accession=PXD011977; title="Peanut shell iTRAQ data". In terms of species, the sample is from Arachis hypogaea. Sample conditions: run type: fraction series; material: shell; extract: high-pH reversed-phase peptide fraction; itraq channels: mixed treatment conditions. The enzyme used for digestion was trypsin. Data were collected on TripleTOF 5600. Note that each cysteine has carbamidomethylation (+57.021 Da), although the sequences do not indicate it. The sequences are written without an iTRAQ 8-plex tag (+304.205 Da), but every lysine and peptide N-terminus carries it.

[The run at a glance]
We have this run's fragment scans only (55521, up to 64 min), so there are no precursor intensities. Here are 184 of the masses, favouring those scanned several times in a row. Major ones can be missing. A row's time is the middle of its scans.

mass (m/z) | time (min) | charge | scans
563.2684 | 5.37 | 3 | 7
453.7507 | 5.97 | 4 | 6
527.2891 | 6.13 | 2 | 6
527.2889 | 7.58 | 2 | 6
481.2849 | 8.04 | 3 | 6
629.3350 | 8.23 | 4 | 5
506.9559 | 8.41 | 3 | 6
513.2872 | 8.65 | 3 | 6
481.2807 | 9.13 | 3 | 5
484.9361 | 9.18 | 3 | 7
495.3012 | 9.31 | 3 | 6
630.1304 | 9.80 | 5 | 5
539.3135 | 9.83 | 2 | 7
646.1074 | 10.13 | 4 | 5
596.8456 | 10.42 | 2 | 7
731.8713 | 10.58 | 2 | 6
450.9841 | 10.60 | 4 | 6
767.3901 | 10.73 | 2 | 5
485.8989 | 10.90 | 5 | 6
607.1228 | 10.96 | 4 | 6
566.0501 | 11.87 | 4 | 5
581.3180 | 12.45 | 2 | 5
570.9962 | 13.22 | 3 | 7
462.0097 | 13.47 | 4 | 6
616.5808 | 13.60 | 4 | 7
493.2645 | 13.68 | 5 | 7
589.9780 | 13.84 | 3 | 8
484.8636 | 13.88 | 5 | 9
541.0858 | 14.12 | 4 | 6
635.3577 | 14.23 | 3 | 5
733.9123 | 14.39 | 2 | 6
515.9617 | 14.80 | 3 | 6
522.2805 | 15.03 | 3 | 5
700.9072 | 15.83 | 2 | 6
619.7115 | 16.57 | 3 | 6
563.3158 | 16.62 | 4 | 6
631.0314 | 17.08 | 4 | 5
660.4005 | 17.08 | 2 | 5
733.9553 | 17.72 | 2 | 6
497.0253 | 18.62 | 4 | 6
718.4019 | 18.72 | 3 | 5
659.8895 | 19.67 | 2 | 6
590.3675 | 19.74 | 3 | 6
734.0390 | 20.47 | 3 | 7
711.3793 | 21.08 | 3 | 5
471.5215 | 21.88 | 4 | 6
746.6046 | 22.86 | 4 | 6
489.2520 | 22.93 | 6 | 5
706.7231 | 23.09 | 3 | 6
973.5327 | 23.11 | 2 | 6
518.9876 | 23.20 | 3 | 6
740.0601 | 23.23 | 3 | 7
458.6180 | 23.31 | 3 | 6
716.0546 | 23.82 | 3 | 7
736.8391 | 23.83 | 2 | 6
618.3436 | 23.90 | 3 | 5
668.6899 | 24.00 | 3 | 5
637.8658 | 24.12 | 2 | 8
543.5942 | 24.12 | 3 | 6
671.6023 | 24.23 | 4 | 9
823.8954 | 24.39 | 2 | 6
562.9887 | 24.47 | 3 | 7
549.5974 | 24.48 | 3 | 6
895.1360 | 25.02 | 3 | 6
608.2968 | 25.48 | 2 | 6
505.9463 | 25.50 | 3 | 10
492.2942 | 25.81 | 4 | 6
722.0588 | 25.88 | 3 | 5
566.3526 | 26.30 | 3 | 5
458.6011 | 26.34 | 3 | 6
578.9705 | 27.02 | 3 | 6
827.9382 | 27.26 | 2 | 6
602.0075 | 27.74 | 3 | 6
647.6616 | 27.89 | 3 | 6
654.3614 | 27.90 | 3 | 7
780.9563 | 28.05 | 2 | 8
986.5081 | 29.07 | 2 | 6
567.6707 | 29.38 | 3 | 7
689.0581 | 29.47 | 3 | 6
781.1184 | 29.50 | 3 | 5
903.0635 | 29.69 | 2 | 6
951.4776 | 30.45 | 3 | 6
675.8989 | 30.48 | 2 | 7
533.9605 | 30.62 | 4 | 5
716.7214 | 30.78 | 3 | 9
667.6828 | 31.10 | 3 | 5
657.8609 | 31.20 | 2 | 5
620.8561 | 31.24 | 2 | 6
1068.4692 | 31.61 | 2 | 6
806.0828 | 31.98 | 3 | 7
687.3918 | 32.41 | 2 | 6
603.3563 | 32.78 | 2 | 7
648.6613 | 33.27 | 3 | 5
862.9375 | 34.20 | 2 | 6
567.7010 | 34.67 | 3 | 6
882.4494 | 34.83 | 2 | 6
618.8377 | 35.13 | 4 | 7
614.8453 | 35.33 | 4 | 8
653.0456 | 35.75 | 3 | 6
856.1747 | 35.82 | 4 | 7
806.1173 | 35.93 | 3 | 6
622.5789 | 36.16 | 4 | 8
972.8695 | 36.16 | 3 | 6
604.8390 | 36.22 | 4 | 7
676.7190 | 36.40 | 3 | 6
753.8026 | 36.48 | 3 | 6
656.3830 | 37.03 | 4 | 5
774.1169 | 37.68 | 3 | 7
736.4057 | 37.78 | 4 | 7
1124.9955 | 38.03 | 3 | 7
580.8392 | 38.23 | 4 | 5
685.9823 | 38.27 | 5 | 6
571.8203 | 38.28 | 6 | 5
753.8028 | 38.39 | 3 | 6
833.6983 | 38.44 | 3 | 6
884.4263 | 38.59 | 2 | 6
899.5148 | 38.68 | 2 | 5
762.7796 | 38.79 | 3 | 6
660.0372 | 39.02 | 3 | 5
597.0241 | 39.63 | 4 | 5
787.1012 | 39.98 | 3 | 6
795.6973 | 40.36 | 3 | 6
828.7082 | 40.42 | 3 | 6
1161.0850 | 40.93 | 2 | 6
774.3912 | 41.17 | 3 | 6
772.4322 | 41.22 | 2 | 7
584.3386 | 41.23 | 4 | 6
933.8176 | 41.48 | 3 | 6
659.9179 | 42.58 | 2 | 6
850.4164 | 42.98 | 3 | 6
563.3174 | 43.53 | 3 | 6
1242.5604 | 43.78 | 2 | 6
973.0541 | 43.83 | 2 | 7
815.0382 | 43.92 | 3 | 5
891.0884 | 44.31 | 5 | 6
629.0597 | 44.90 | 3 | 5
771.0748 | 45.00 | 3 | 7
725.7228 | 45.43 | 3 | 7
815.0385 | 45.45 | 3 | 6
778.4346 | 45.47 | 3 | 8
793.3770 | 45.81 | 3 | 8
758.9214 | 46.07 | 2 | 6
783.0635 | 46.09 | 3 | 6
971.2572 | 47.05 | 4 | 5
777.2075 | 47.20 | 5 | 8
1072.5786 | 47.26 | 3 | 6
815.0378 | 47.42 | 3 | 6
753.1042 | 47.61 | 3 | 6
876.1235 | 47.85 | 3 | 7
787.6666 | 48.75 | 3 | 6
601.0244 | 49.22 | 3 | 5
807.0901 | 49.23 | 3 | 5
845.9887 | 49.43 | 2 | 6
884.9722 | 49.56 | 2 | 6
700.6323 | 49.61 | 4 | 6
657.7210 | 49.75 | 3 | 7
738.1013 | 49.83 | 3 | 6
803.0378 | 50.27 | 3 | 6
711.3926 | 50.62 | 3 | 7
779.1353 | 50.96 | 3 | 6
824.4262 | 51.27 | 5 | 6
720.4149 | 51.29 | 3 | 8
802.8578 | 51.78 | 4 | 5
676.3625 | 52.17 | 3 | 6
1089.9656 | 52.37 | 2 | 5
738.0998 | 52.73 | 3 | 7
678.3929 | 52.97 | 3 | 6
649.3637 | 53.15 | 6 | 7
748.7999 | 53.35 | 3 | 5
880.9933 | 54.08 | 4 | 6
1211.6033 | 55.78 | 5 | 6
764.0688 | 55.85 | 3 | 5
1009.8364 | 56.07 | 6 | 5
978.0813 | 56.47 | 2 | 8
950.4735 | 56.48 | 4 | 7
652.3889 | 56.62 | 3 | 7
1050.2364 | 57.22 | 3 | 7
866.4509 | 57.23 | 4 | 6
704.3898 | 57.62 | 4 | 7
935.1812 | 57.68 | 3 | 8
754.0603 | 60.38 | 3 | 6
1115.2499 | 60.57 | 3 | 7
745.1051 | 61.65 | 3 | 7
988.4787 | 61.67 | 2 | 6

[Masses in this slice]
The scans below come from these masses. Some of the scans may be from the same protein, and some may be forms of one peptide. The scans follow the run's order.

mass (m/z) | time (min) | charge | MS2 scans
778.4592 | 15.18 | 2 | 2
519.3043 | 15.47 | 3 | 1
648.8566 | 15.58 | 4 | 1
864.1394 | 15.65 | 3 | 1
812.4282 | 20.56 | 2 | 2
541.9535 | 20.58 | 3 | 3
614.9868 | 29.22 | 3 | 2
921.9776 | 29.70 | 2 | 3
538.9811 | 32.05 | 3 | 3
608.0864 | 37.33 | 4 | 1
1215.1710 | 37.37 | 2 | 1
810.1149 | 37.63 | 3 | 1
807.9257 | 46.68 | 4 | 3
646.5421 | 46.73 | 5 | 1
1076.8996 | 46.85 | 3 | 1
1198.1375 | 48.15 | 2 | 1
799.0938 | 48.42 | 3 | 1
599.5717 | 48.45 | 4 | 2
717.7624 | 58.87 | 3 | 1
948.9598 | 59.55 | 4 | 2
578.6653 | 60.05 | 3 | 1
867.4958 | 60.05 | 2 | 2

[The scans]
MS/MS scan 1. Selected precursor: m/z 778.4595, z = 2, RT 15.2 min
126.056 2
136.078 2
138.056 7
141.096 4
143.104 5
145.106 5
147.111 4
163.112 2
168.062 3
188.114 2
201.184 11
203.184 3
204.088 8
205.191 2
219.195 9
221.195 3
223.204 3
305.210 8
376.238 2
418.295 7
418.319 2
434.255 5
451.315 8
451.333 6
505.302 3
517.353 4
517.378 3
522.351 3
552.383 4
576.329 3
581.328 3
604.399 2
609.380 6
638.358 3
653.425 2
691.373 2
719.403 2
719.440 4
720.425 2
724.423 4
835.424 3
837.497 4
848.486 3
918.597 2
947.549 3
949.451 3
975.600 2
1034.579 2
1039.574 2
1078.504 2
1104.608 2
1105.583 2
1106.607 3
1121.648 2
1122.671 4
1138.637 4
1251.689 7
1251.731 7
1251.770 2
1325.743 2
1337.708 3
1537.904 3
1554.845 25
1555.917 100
Peak identities: 451.315 -> y1 | 434.255 -> b1 | 638.358 -> b3 | 848.486 -> b5 | 581.328 -> b2 | 1105.583 -> b8
Peptide call: EFGPIAADK
Assignment confidence: very likely, 90%

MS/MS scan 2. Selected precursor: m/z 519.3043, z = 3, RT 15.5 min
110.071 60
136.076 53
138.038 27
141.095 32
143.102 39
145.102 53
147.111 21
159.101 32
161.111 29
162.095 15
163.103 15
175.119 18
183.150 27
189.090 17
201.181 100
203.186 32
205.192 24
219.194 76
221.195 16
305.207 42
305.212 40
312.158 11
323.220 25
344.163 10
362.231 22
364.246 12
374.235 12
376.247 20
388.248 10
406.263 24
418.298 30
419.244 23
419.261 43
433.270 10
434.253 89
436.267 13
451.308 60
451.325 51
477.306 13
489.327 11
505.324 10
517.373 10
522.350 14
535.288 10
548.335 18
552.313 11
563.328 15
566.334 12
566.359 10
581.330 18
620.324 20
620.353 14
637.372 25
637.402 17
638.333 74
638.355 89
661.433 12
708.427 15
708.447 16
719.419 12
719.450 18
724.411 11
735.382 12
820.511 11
The same neutral mass as scan 1, at another charge and at about the same time. Shared peaks include scan 1's b1, b2, b3 and y1.
Peak identities: 638.355 -> b3 | 434.253 -> b1 | 451.325 -> y1 | 637.372 -> y3 | 406.263 -> a1 | 620.324 -> b3-H2O | 548.335 -> y2-H2O | 581.330 -> b2 | 563.328 -> b2-H2O | 708.427 -> y4 | 620.353 -> y3-NH3 | 566.334 -> y2
Peptide call: EFGPIAADK
Assignment confidence: near certain, 99%

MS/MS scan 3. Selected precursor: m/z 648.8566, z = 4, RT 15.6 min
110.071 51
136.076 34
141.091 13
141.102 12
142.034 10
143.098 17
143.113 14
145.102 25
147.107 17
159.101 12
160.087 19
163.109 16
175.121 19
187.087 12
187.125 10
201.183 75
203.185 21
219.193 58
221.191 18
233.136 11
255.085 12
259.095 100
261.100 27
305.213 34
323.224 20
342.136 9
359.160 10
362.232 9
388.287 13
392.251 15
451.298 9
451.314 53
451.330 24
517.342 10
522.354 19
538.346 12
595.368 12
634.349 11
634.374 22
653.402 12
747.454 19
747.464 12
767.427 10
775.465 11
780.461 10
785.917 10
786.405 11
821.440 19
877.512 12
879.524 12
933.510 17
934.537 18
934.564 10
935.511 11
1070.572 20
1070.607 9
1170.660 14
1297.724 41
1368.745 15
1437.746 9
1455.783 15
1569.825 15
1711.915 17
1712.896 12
Peak identities: 451.314 -> y1 | 110.071 -> imm(H) | 1297.724 -> b9 | 305.213 -> cleaved tag | 634.374 -> b3 | 1070.572 -> b7 | 747.454 -> b4 | 522.354 -> y2 | 1711.915 -> b14 | 933.510 -> b6 | 1569.825 -> b12 | 1368.745 -> b10 | 392.251 -> b1 | 1455.783 -> b11 | 879.524 -> y5 | 1437.746 -> b11-H2O
Peptide call: SLELEGHVQASNAAVEEAK as its M+2 isotope
Assignment confidence: likely, 75%
Not ruled out: SLELEGHVQASN[Deamidated]AAVEEAK as its M+1 isotope [long shot, 20%]
Deamidation and a 13C precursor both add about 1 Da.

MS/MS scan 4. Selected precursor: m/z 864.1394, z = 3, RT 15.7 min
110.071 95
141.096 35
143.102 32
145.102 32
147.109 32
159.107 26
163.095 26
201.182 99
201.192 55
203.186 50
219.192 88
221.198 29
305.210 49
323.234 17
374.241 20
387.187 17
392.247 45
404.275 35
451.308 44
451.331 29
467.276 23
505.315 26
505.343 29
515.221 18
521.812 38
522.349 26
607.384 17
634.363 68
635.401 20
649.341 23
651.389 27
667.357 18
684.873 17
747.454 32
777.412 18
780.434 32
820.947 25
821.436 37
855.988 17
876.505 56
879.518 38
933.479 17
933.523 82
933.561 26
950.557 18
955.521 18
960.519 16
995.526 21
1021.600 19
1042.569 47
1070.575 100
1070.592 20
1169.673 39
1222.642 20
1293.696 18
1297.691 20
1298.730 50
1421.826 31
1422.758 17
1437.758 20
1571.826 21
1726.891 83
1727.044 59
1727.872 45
Peak identities: 1070.575 -> b7 | 110.071 -> imm(H) | 933.523 -> b6 | 634.363 -> b3 | 876.505 -> b5 | 305.210 -> cleaved tag | 392.247 -> b1 | 879.518 -> y5 | 747.454 -> b4 | 780.434 -> y4 | 651.389 -> y3 | 522.349 -> y2 | 1297.691 -> b9 | 1222.642 -> y9 | 1437.758 -> b11-H2O | 1021.600 -> y7 | 950.557 -> y6 | 1293.696 -> y10 | 684.873 -> b10^2+
Peptide call: SLELEGHVQASNAAVEEAK
Assignment confidence: near certain, 99%

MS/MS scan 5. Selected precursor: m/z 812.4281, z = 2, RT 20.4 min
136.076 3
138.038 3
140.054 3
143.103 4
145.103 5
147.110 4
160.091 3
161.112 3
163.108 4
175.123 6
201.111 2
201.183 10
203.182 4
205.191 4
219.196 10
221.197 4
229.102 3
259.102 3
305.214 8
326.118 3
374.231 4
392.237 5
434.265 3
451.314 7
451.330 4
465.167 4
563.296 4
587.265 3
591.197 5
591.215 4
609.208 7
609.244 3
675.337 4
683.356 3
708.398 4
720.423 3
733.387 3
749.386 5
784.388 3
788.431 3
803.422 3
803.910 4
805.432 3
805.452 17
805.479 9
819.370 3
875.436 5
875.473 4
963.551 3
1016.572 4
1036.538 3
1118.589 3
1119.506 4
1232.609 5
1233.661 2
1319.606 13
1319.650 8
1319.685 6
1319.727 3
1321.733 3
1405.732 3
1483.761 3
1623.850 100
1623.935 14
Peak identities: 1232.609 -> y12 | 392.237 -> b1 | 749.386 -> b4 | 875.473 -> y9 | 803.910 -> prec-NH3^2+ | 1119.506 -> y11 | 675.337 -> y7 | 1036.538 -> b7 | 788.431 -> y8 | 803.422 -> prec-H2O^2+
Peptide call: SLEN[Deamidated]SLSAAAAER
Assignment confidence: likely, 65%

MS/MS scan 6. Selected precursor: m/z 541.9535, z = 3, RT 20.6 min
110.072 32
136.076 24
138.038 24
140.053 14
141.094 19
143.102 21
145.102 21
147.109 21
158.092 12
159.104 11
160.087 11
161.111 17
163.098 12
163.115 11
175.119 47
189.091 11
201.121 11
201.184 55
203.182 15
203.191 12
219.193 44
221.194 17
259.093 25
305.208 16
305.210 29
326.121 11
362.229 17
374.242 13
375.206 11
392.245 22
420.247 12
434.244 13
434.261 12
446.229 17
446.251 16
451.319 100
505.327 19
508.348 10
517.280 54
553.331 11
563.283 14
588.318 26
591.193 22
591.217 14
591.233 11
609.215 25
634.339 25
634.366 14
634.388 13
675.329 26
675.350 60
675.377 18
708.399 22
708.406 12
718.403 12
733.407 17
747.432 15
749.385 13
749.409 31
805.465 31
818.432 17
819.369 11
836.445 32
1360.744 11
Peak identities: 675.350 -> y7 | 517.280 -> y5 | 175.119 -> y1 | 836.445 -> b5 | 749.409 -> b4 | 588.318 -> y6 | 392.245 -> b1 | 505.327 -> b2 | 446.229 -> y4 | 818.432 -> b5-H2O | 634.366 -> b3 | 158.092 -> y1-NH3 | 375.206 -> y3
Peptide call: SLEN[Deamidated]SLSAAAAER
Assignment confidence: near certain, 99%

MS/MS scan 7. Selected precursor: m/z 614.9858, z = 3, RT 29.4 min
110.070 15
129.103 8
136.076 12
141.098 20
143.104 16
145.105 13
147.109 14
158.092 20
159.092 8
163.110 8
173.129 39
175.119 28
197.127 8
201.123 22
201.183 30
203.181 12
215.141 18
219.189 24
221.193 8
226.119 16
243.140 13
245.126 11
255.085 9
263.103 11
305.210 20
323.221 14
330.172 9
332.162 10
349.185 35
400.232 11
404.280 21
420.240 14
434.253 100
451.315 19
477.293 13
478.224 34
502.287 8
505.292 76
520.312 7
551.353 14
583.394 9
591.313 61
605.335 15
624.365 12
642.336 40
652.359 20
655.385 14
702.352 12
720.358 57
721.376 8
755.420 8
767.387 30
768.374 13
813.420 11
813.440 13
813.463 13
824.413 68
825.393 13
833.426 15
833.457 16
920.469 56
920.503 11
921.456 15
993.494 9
Peak identities: 434.253 -> b1 | 505.292 -> b2 | 824.413 -> b5 | 591.313 -> y5 | 720.358 -> y6 | 920.469 -> y8 | 173.129 -> internal-SL-CO | 349.185 -> y3 | 478.224 -> y4 | 767.387 -> b4 | 175.119 -> y1 | 201.123 -> internal-SL | 305.210 -> cleaved tag | 652.359 -> b3 | 158.092 -> y1-NH3 | 833.426 -> y7 | 477.293 -> a2 | 702.352 -> y6-H2O | 624.365 -> a3 | 263.103 -> internal-FD | 245.126 -> y2-NH3 | 332.162 -> y3-NH3
Peptide call: EAFDGVSLELESSR
Assignment confidence: near certain, 99%

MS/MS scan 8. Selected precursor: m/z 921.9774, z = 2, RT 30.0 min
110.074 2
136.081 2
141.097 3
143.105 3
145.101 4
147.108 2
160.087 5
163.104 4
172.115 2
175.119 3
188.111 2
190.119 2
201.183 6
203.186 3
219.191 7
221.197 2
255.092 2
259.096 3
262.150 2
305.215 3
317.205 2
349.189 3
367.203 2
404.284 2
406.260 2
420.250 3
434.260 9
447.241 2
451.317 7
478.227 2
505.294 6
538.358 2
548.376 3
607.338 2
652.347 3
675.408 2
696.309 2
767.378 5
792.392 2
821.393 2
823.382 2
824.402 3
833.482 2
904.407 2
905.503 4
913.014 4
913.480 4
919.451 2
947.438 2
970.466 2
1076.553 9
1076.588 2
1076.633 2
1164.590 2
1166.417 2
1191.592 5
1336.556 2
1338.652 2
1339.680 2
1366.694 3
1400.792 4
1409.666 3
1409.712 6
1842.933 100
Same neutral mass as scan 7, in a different charge state. Shared peaks include scan 7's b1, b2, b4, b5, y1, y3 and y4.
Peak identities: 1842.933 -> prec | 434.260 -> b1 | 1076.553 -> y10 | 1409.712 -> y13 | 505.294 -> b2 | 1191.592 -> y11 | 767.378 -> b4 | 175.119 -> y1 | 824.402 -> b5 | 349.189 -> y3 | 305.215 -> cleaved tag | 262.150 -> y2 | 478.227 -> y4 | 1338.652 -> y12 | 406.260 -> a1
Peptide call: EAFDGVSLELESSR
Assignment confidence: near certain, 99%

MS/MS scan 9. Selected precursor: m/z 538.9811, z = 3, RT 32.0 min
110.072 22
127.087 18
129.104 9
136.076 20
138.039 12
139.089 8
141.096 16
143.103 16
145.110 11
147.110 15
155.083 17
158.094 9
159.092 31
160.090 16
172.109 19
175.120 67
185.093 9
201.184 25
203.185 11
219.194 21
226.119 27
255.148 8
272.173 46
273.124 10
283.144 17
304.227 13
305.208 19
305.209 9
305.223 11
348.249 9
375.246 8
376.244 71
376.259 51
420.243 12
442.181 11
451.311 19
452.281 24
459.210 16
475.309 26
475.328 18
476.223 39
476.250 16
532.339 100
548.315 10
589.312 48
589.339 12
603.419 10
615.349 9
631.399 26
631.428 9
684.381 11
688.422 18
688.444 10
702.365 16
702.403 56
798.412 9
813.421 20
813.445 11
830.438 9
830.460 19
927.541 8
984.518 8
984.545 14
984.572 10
Peak identities: 532.339 -> b3 | 376.244 -> b1 | 175.120 -> y1 | 702.403 -> y5 | 589.312 -> y4 | 476.223 -> y3 | 159.092 -> imm(W) | 226.119 -> internal-PQ | 631.399 -> b4 | 475.309 -> b2 | 452.281 -> internal-PQLI | 813.421 -> y6-NH3 | 830.460 -> y6 | 127.087 -> internal-GP-CO | 688.422 -> b5 | 155.083 -> internal-GP | 684.381 -> y5-H2O | 273.124 -> y2-NH3 | 158.094 -> y1-NH3 | 305.209 -> cleaved tag | 348.249 -> a1 | 984.518 -> y8
Peptide call: AVGVGPQLIWDR
Assignment confidence: near certain, 99%

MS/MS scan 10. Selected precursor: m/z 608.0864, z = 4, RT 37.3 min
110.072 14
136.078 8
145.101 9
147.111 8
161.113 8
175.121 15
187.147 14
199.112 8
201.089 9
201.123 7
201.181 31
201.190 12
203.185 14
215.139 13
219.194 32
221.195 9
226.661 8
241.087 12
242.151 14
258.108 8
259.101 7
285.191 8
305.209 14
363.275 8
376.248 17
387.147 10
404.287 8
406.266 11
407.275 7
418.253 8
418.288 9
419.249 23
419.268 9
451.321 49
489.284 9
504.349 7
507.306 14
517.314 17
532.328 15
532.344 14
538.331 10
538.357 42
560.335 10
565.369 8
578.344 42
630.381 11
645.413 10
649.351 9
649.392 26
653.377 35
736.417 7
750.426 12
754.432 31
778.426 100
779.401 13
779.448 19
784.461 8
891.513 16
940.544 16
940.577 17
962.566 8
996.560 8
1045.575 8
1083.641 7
Peak identities: 778.426 -> b5 | 451.321 -> y1 | 538.357 -> y2 | 578.344 -> b3 | 653.377 -> y3 | 754.432 -> y4 | 649.392 -> b4 | 891.513 -> b6 | 187.147 -> internal-TI-CO | 507.306 -> b2 | 242.151 -> internal-IQ | 215.139 -> internal-TI | 406.266 -> b1 | 560.335 -> b3-H2O | 201.089 -> internal-AE | 962.566 -> b7 | 996.560 -> y6 | 258.108 -> internal-QE | 1045.575 -> b8-H2O | 736.417 -> y4-H2O
Peptide call: TTAAELATIQEELTN[Deamidated]SK
Assignment confidence: near certain, 99%

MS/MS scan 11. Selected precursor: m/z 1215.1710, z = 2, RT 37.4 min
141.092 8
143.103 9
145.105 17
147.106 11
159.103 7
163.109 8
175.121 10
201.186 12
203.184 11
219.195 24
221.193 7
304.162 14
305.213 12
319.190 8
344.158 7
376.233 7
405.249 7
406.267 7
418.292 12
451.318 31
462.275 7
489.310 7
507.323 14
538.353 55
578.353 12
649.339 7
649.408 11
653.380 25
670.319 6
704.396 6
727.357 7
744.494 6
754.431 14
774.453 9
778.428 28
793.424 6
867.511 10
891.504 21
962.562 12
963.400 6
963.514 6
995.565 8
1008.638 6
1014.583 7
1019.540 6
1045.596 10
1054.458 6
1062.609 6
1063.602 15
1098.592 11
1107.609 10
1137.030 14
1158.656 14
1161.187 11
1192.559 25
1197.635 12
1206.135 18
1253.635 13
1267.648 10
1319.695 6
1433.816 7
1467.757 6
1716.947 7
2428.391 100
The same neutral mass as scan 10, in a different charge state and at about the same time. Shared peaks include that scan's b3, b5, b6, b7, y1, y2, y3 and y4.
Peak identities: 538.353 -> y2 | 451.318 -> y1 | 778.428 -> b5 | 653.380 -> y3 | 891.504 -> b6 | 1063.602 -> b8 | 1158.656 -> b9-H2O | 754.431 -> y4 | 1253.635 -> y8 | 962.562 -> b7 | 578.353 -> b3 | 305.213 -> cleaved tag | 867.511 -> y5 | 1045.596 -> b8-H2O | 406.267 -> b1 | 1467.757 -> y10
Peptide call: TTAAELATIQEELTN[Deamidated]SK
Assignment confidence: near certain, 99%

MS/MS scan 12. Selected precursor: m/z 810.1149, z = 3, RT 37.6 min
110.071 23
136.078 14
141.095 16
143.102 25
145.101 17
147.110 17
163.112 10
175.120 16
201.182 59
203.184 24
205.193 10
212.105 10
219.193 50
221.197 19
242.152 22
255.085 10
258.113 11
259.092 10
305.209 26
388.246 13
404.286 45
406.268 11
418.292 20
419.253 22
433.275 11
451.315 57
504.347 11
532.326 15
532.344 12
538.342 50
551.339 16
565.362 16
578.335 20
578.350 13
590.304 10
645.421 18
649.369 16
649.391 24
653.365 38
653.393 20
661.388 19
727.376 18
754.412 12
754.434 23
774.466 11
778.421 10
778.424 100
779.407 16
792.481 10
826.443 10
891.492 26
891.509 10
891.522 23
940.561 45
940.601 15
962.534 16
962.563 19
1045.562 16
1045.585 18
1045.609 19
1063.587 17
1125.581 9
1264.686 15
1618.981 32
Relative to scan 10, the neutral mass is about 0.99 Da lighter. The peaks in common include scan 10's b3, b4, b5, b6 and y1.
Peak identities: 778.424 -> b5 | 451.315 -> y1 | 538.342 -> y2 | 305.209 -> cleaved tag | 649.391 -> b4 | 1045.585 -> b8-H2O | 1063.587 -> b8 | 962.534 -> b7 | 578.350 -> b3 | 891.509 -> b6
Peptide call: TTAAELATIQEELTNSK
Assignment confidence: near certain, 99%

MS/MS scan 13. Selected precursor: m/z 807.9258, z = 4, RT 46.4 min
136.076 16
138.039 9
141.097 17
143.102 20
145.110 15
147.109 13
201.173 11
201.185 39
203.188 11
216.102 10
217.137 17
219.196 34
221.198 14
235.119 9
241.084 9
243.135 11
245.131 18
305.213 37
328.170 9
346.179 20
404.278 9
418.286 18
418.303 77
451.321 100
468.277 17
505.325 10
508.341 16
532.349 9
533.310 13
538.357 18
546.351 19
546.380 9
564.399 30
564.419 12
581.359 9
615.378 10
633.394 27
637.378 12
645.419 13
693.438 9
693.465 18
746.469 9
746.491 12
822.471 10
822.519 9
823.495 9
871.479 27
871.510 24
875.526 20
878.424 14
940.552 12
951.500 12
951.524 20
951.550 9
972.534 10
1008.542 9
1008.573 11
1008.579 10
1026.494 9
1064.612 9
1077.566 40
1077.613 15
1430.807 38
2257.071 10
Peak identities: 451.321 -> y1 | 418.303 -> b1 | 1077.566 -> b7 | 305.213 -> cleaved tag | 564.399 -> y2 | 633.394 -> b3 | 951.524 -> y5 | 875.526 -> b5 | 505.325 -> b2 | 615.378 -> b3-H2O | 1064.612 -> y6 | 746.469 -> b4 | 693.438 -> y3
Peptide call: ISQLESDLNQSSQQSSQLEEELK
Assignment confidence: near certain, 99%

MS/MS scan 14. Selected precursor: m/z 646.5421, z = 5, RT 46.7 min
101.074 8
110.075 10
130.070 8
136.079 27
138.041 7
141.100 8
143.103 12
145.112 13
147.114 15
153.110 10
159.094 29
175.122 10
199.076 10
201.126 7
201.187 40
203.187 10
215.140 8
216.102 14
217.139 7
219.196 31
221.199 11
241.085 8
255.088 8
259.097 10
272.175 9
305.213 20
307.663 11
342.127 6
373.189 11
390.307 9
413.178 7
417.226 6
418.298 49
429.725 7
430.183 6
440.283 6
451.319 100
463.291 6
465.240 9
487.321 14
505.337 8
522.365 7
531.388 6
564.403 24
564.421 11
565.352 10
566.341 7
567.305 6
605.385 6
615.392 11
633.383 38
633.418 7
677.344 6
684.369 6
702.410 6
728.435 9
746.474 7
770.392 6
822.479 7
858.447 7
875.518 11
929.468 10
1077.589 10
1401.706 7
Same neutral mass as scan 13, at another charge and at about the same time. Shared peaks include that scan's b1, b2, b3, b4, b5, b7, y1 and y2.
Peak identities: 451.319 -> y1 | 418.298 -> b1 | 633.383 -> b3 | 564.403 -> y2 | 305.213 -> cleaved tag | 487.321 -> b2-H2O | 875.518 -> b5 | 1077.589 -> b7 | 390.307 -> a1 | 505.337 -> b2 | 746.474 -> b4 | 822.479 -> y4 | 605.385 -> a3
Peptide call: ISQLESDLNQSSQQSSQLEEELK
Assignment confidence: very likely, 90%

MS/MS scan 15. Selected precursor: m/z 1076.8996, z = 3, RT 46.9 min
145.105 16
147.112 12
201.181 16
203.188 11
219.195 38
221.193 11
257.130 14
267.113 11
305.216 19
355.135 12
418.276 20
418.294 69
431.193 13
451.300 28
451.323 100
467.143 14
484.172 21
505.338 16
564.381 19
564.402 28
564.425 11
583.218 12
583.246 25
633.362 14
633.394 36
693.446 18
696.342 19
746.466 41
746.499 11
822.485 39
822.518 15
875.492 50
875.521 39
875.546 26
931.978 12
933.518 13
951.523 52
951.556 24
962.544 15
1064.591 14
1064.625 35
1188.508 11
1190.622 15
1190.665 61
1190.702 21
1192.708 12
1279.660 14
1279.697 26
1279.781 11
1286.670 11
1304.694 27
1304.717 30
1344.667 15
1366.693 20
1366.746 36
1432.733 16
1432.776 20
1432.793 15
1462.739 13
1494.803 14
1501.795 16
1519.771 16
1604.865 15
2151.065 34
The same neutral mass as scan 14, in a different charge state and at about the same time. Recurring here: that scan's b1, b2, b3, b4, b5, y1, y2 and y4.
Peak identities: 451.323 -> y1 | 418.294 -> b1 | 1190.665 -> b8 | 951.523 -> y5 | 746.466 -> b4 | 822.485 -> y4 | 875.521 -> b5 | 1366.746 -> y9 | 633.394 -> b3 | 1064.625 -> y6 | 564.402 -> y2 | 1304.694 -> b9 | 1279.697 -> y8 | 1432.776 -> b10 | 305.216 -> cleaved tag | 693.446 -> y3 | 1501.795 -> b11-H2O | 1519.771 -> b11 | 505.338 -> b2 | 962.544 -> b6 | 1604.865 -> y11-H2O | 1494.803 -> y10 | 431.193 -> internal-QSSQ | 933.518 -> y5-H2O | 1286.670 -> b9-H2O
Peptide call: ISQLESDLNQSSQQSSQLEEELK
Assignment confidence: near certain, 99%

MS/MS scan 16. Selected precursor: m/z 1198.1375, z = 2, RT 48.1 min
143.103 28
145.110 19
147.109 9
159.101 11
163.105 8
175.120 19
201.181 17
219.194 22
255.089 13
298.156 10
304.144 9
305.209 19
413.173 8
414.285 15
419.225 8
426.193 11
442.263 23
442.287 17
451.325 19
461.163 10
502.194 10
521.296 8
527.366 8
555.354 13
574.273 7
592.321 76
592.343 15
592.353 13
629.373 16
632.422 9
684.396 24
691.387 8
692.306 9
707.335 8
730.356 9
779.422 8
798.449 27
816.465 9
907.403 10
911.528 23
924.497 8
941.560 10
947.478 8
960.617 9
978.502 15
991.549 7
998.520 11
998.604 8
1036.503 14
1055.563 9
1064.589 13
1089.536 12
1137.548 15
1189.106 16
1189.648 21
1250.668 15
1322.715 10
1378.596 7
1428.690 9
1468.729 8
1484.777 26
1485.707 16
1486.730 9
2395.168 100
Peak identities: 592.321 -> y5 | 798.449 -> b4 | 684.396 -> b3 | 442.263 -> b1 | 911.528 -> b5 | 175.120 -> y1 | 1189.106 -> prec-H2O^2+ | 1137.548 -> y10 | 1036.503 -> y9 | 555.354 -> b2 | 527.366 -> a2 | 707.335 -> y6 | 779.422 -> b11-H2O^2+
Peptide call: HLENISFLTSELDAFQAR
Assignment confidence: near certain, 99%

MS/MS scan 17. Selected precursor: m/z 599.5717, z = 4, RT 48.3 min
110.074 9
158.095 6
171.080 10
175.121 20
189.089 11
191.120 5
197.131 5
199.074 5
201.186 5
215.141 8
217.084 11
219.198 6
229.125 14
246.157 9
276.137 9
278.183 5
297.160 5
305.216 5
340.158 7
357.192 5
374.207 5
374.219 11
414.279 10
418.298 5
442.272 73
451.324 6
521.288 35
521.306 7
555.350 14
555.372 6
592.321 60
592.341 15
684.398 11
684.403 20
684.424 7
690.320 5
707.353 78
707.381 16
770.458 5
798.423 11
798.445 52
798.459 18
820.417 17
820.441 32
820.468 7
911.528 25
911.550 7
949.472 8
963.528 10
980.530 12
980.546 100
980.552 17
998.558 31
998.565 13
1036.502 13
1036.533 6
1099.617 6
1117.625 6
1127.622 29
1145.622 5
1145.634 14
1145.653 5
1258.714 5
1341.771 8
The same neutral mass as scan 16, at another charge and at about the same time. Recurring here: scan 16's b1, b2, b3, b4, b5, y1, y5 and y9.
Peak identities: 980.546 -> b6-H2O | 707.353 -> y6 | 442.272 -> b1 | 592.321 -> y5 | 798.445 -> b4 | 521.288 -> y4 | 820.441 -> y7 | 998.558 -> b6 | 1127.622 -> b7-H2O | 911.528 -> b5 | 175.121 -> y1 | 555.350 -> b2 | 229.125 -> y2-NH3 | 1036.502 -> y9 | 684.398 -> b3 | 189.089 -> internal-TS | 374.219 -> y3 | 217.084 -> internal-SE | 414.279 -> a1 | 110.074 -> imm(H) | 276.137 -> internal-FQ | 246.157 -> y2 | 1341.771 -> b9-H2O | 215.141 -> internal-LT | 949.472 -> y8 | 158.095 -> y1-NH3 | 199.074 -> internal-SE-H2O | 1258.714 -> b8 | 278.183 -> b2^2+ | 690.320 -> y6-NH3 | 357.192 -> y3-NH3 | 1145.622 -> b7 | 305.216 -> cleaved tag
Peptide call: HLENISFLTSELDAFQAR
Assignment confidence: near certain, 99%

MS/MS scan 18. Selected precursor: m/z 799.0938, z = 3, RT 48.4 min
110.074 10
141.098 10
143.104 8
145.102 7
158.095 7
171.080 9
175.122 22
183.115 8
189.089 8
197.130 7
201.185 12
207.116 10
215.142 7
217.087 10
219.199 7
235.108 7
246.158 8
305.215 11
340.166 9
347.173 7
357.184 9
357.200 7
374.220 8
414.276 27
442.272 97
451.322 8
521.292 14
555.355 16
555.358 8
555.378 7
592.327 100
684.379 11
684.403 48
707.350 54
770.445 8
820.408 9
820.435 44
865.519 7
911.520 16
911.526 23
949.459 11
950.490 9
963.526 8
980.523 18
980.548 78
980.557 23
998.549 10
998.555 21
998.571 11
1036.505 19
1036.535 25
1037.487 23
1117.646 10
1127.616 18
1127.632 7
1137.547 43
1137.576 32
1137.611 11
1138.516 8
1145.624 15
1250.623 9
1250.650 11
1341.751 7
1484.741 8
Same neutral mass as scan 16, in a different charge state and at about the same time. The peaks in common include scan 16's b2, b3, b5, y1, y5, y6, y9 and y10.
Peak identities: 592.327 -> y5 | 442.272 -> b1 | 980.548 -> b6-H2O | 707.350 -> y6 | 684.403 -> b3 | 820.435 -> y7 | 1137.547 -> y10 | 414.276 -> a1 | 911.526 -> b5 | 175.122 -> y1 | 998.555 -> b6 | 1036.505 -> y9 | 1127.616 -> b7-H2O | 555.355 -> b2 | 1145.624 -> b7 | 521.292 -> y4 | 305.215 -> cleaved tag | 949.459 -> y8 | 1250.650 -> y11 | 110.074 -> imm(H) | 357.184 -> y3-NH3 | 189.089 -> internal-TS | 1484.741 -> y13 | 246.158 -> y2 | 374.220 -> y3 | 158.095 -> y1-NH3 | 235.108 -> internal-SF | 1341.751 -> b9-H2O | 347.173 -> internal-AFQ
Peptide call: HLENISFLTSELDAFQAR
Assignment confidence: near certain, 99%

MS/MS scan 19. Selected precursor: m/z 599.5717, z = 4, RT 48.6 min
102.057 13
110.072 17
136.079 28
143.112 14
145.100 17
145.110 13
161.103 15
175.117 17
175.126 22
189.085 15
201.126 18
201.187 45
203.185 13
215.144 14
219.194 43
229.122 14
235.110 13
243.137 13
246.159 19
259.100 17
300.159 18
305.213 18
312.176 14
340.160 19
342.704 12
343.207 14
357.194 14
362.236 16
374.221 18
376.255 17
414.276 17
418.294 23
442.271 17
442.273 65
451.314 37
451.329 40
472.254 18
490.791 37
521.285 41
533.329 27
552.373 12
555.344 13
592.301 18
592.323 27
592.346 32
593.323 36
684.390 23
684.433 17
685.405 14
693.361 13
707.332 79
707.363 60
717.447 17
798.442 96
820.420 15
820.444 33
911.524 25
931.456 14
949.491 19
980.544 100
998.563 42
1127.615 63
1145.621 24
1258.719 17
Same precursor as scan 17 and at about the same time. Shared peaks include that scan's b7, b8, y1, y2, y3, y4, y5 and y8.
Peak identities: 980.544 -> b6-H2O | 798.442 -> b4 | 1127.615 -> b7-H2O | 998.563 -> b6 | 521.285 -> y4 | 592.323 -> y5 | 911.524 -> b5 | 1145.621 -> b7 | 684.390 -> b3 | 246.159 -> y2 | 949.491 -> y8 | 374.221 -> y3 | 300.159 -> internal-LDA | 305.213 -> cleaved tag | 442.271 -> b1 | 1258.719 -> b8 | 110.072 -> imm(H) | 175.117 -> y1 | 414.276 -> a1 | 820.420 -> y7 | 931.456 -> y8-H2O | 357.194 -> y3-NH3 | 342.704 -> b3^2+
Peptide call: HLENISFLTSELDAFQAR
Assignment confidence: near certain, 99%

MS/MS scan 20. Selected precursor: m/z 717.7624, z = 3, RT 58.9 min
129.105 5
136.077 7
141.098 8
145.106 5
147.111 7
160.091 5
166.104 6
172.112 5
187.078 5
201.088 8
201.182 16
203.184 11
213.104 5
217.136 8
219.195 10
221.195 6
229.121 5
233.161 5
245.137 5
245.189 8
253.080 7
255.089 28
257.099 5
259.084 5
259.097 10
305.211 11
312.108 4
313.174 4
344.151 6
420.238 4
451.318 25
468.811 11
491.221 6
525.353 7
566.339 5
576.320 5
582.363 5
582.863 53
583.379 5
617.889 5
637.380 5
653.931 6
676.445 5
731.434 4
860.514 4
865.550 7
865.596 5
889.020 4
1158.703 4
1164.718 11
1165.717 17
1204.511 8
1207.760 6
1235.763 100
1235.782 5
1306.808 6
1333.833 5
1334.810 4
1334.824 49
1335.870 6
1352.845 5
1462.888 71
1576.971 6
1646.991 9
Peak identities: 1235.763 -> b7 | 1462.888 -> b9 | 582.863 -> b6^2+ | 1334.824 -> b8 | 468.811 -> b4^2+ | 1164.718 -> b6 | 305.211 -> cleaved tag | 1646.991 -> b11 | 245.189 -> y2 | 201.088 -> internal-AE | 525.353 -> b5^2+ | 1207.760 -> a7 | 229.121 -> internal-LN[Deamidated]
Peptide call: KGAALN[Deamidated]AVQIAEMLL
Assignment confidence: near certain, 99%

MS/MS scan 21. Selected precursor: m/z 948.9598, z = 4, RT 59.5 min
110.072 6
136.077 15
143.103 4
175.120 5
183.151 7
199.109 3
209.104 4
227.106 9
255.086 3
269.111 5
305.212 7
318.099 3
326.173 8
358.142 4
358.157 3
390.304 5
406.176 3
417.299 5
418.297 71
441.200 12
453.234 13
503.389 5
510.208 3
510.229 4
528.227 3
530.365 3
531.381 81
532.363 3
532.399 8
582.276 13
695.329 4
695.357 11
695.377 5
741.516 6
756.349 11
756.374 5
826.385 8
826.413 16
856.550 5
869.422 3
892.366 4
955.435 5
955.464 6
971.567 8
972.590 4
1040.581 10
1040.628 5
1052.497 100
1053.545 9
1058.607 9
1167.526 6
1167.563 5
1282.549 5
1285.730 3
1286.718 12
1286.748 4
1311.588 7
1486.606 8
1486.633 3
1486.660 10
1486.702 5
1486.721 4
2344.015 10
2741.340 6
Peak identities: 1052.497 -> y8 | 531.381 -> b2 | 418.297 -> b1 | 136.077 -> imm(Y) | 453.234 -> y3 | 582.276 -> y4 | 441.200 -> internal-PLDD | 1286.718 -> b9 | 695.357 -> y5 | 1040.581 -> b7-H2O | 2344.015 -> y20 | 1058.607 -> b7 | 971.567 -> b6 | 826.385 -> y6 | 326.173 -> internal-PLD | 305.212 -> cleaved tag | 741.516 -> b4 | 110.072 -> imm(H) | 1167.526 -> y9 | 2741.340 -> b22 | 175.120 -> y1 | 856.550 -> b5 | 1282.549 -> y10 | 955.435 -> y7 | 390.304 -> a1 | 503.389 -> a2 | 358.142 -> internal-PEM | 209.104 -> internal-AH | 406.176 -> internal-YGAN | 1486.633 -> y12
Peptide call: IIPLDDSLDYGANYAHMLGFDDPEMLEFMR
Assignment confidence: near certain, 99%

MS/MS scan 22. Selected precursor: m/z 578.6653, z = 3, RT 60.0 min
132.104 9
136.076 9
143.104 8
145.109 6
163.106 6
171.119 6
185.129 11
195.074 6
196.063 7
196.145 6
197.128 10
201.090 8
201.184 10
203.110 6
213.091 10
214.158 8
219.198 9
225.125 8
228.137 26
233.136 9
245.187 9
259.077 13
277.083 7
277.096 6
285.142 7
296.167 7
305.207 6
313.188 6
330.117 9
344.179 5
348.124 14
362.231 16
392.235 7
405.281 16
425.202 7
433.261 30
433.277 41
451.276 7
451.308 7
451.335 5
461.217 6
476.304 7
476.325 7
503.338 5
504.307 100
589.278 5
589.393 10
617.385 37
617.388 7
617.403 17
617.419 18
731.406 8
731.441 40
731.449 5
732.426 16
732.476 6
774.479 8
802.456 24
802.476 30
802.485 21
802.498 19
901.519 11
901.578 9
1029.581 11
Peak identities: 504.307 -> b3 | 433.277 -> b2 | 731.441 -> b5 | 802.476 -> b6 | 362.231 -> b1 | 405.281 -> a2 | 348.124 -> internal-AEM[Oxidation] | 1029.581 -> b8 | 245.187 -> y2 | 132.104 -> y1 | 774.479 -> a6 | 617.388 -> b4 | 476.304 -> a3 | 313.188 -> internal-QIA
Peptide call: GAALNAVQIAEM[Oxidation]LL
Assignment confidence: near certain, 99%

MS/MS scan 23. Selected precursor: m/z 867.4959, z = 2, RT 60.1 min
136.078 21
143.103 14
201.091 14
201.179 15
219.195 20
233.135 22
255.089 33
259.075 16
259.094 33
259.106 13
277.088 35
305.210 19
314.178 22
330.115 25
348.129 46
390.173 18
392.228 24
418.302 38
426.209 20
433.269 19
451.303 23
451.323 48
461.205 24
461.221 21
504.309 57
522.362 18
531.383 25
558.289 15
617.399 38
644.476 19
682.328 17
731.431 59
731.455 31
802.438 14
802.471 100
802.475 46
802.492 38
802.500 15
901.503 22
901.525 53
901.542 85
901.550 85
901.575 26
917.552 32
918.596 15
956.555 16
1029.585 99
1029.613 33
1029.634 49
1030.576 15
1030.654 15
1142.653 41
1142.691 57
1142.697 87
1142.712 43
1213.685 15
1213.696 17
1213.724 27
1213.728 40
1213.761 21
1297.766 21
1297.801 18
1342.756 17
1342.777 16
Same neutral mass as scan 22, in a different charge state and at about the same time. Shared peaks include that scan's b2, b3, b4, b5 and b6.
Peak identities: 802.471 -> b6 | 901.542 -> b7 | 731.431 -> b5 | 504.309 -> b3 | 1142.691 -> b9 | 617.399 -> b4 | 1029.613 -> b8 | 1213.724 -> b10 | 392.228 -> y3 | 461.205 -> internal-IAEM[Oxidation] | 433.269 -> b2 | 1342.756 -> b11
Peptide call: GAALNAVQIAEM[Oxidation]LL
Assignment confidence: near certain, 99%

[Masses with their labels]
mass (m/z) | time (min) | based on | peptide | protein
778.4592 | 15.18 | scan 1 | EFGPIAADK | aspartate-semialdehyde dehydrogenase (A0A444ZU59)
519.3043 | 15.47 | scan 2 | EFGPIAADK | aspartate-semialdehyde dehydrogenase (A0A444ZU59)
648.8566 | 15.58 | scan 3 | SLELEGHVQASNAAVEEAK as its M+2 isotope (uncertain) | WIT1/2 N-terminal helical bundle domain-containing protein (A0A445E2K3)
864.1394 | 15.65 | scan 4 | SLELEGHVQASNAAVEEAK | WIT1/2 N-terminal helical bundle domain-containing protein (A0A445E2K3)
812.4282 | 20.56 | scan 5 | SLEN[Deamidated]SLSAAAAER (uncertain) | WIT1/2 N-terminal helical bundle domain-containing protein (A0A445E2K3), if the peptide is right
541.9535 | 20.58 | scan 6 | SLEN[Deamidated]SLSAAAAER | WIT1/2 N-terminal helical bundle domain-containing protein (A0A445E2K3)
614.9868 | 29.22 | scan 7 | EAFDGVSLELESSR | WIT1/2 N-terminal helical bundle domain-containing protein (A0A445E2K3)
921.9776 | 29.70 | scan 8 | EAFDGVSLELESSR | WIT1/2 N-terminal helical bundle domain-containing protein (A0A445E2K3)
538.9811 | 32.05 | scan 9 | AVGVGPQLIWDR | Citrate synthase (A0A444Y174)
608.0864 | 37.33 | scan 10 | TTAAELATIQEELTN[Deamidated]SK | WIT1/2 N-terminal helical bundle domain-containing protein (A0A445E2K3)
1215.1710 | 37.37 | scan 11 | TTAAELATIQEELTN[Deamidated]SK | WIT1/2 N-terminal helical bundle domain-containing protein (A0A445E2K3)
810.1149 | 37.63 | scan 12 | TTAAELATIQEELTNSK | WIT1/2 N-terminal helical bundle domain-containing protein (A0A445E2K3)
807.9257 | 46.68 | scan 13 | ISQLESDLNQSSQQSSQLEEELK | WIT1/2 N-terminal helical bundle domain-containing protein (A0A445E2K3)
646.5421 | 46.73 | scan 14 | ISQLESDLNQSSQQSSQLEEELK | WIT1/2 N-terminal helical bundle domain-containing protein (A0A445E2K3)
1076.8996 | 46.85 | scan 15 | ISQLESDLNQSSQQSSQLEEELK | WIT1/2 N-terminal helical bundle domain-containing protein (A0A445E2K3)
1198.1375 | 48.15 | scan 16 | HLENISFLTSELDAFQAR | WIT1/2 N-terminal helical bundle domain-containing protein (A0A445E2K3)
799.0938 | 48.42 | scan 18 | HLENISFLTSELDAFQAR | WIT1/2 N-terminal helical bundle domain-containing protein (A0A445E2K3)
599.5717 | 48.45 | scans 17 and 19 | HLENISFLTSELDAFQAR | WIT1/2 N-terminal helical bundle domain-containing protein (A0A445E2K3)
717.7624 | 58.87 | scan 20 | KGAALN[Deamidated]AVQIAEMLL | aspartate-semialdehyde dehydrogenase (A0A444ZU59)
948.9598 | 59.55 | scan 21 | IIPLDDSLDYGANYAHMLGFDDPEMLEFMR | Citrate synthase (A0A444Y174)
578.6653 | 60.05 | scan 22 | GAALNAVQIAEM[Oxidation]LL | aspartate-semialdehyde dehydrogenase (A0A444ZU59)
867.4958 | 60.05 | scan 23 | GAALNAVQIAEM[Oxidation]LL | aspartate-semialdehyde dehydrogenase (A0A444ZU59)

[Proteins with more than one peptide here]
- Scans 1, 2, 20, 22 and 23: 3 peptides of aspartate-semialdehyde dehydrogenase (Ahy_B03g062443, A0A444ZU59). These scans cover residues 116-124 and 362-376 of its 376 residues.
- Scans 3, 4, 6, 7, 8, 10, 11, 12, 13, 14, 15, 16, 17, 18 and 19: 6 peptides of WIT1/2 N-terminal helical bundle domain-containing protein (Ahy_A03g016214, A0A445E2K3). These scans cover residues 174-187, 272-288, 466-484, 557-579, 658-675 and 692-704 of its 1357 residues. Scan 5 may belong here too.
- Scans 9 and 21: 2 peptides of Citrate synthase (Ahy_B08g090967, A0A444Y174). These scans cover residues 233-262 and 436-447 of its 470 residues.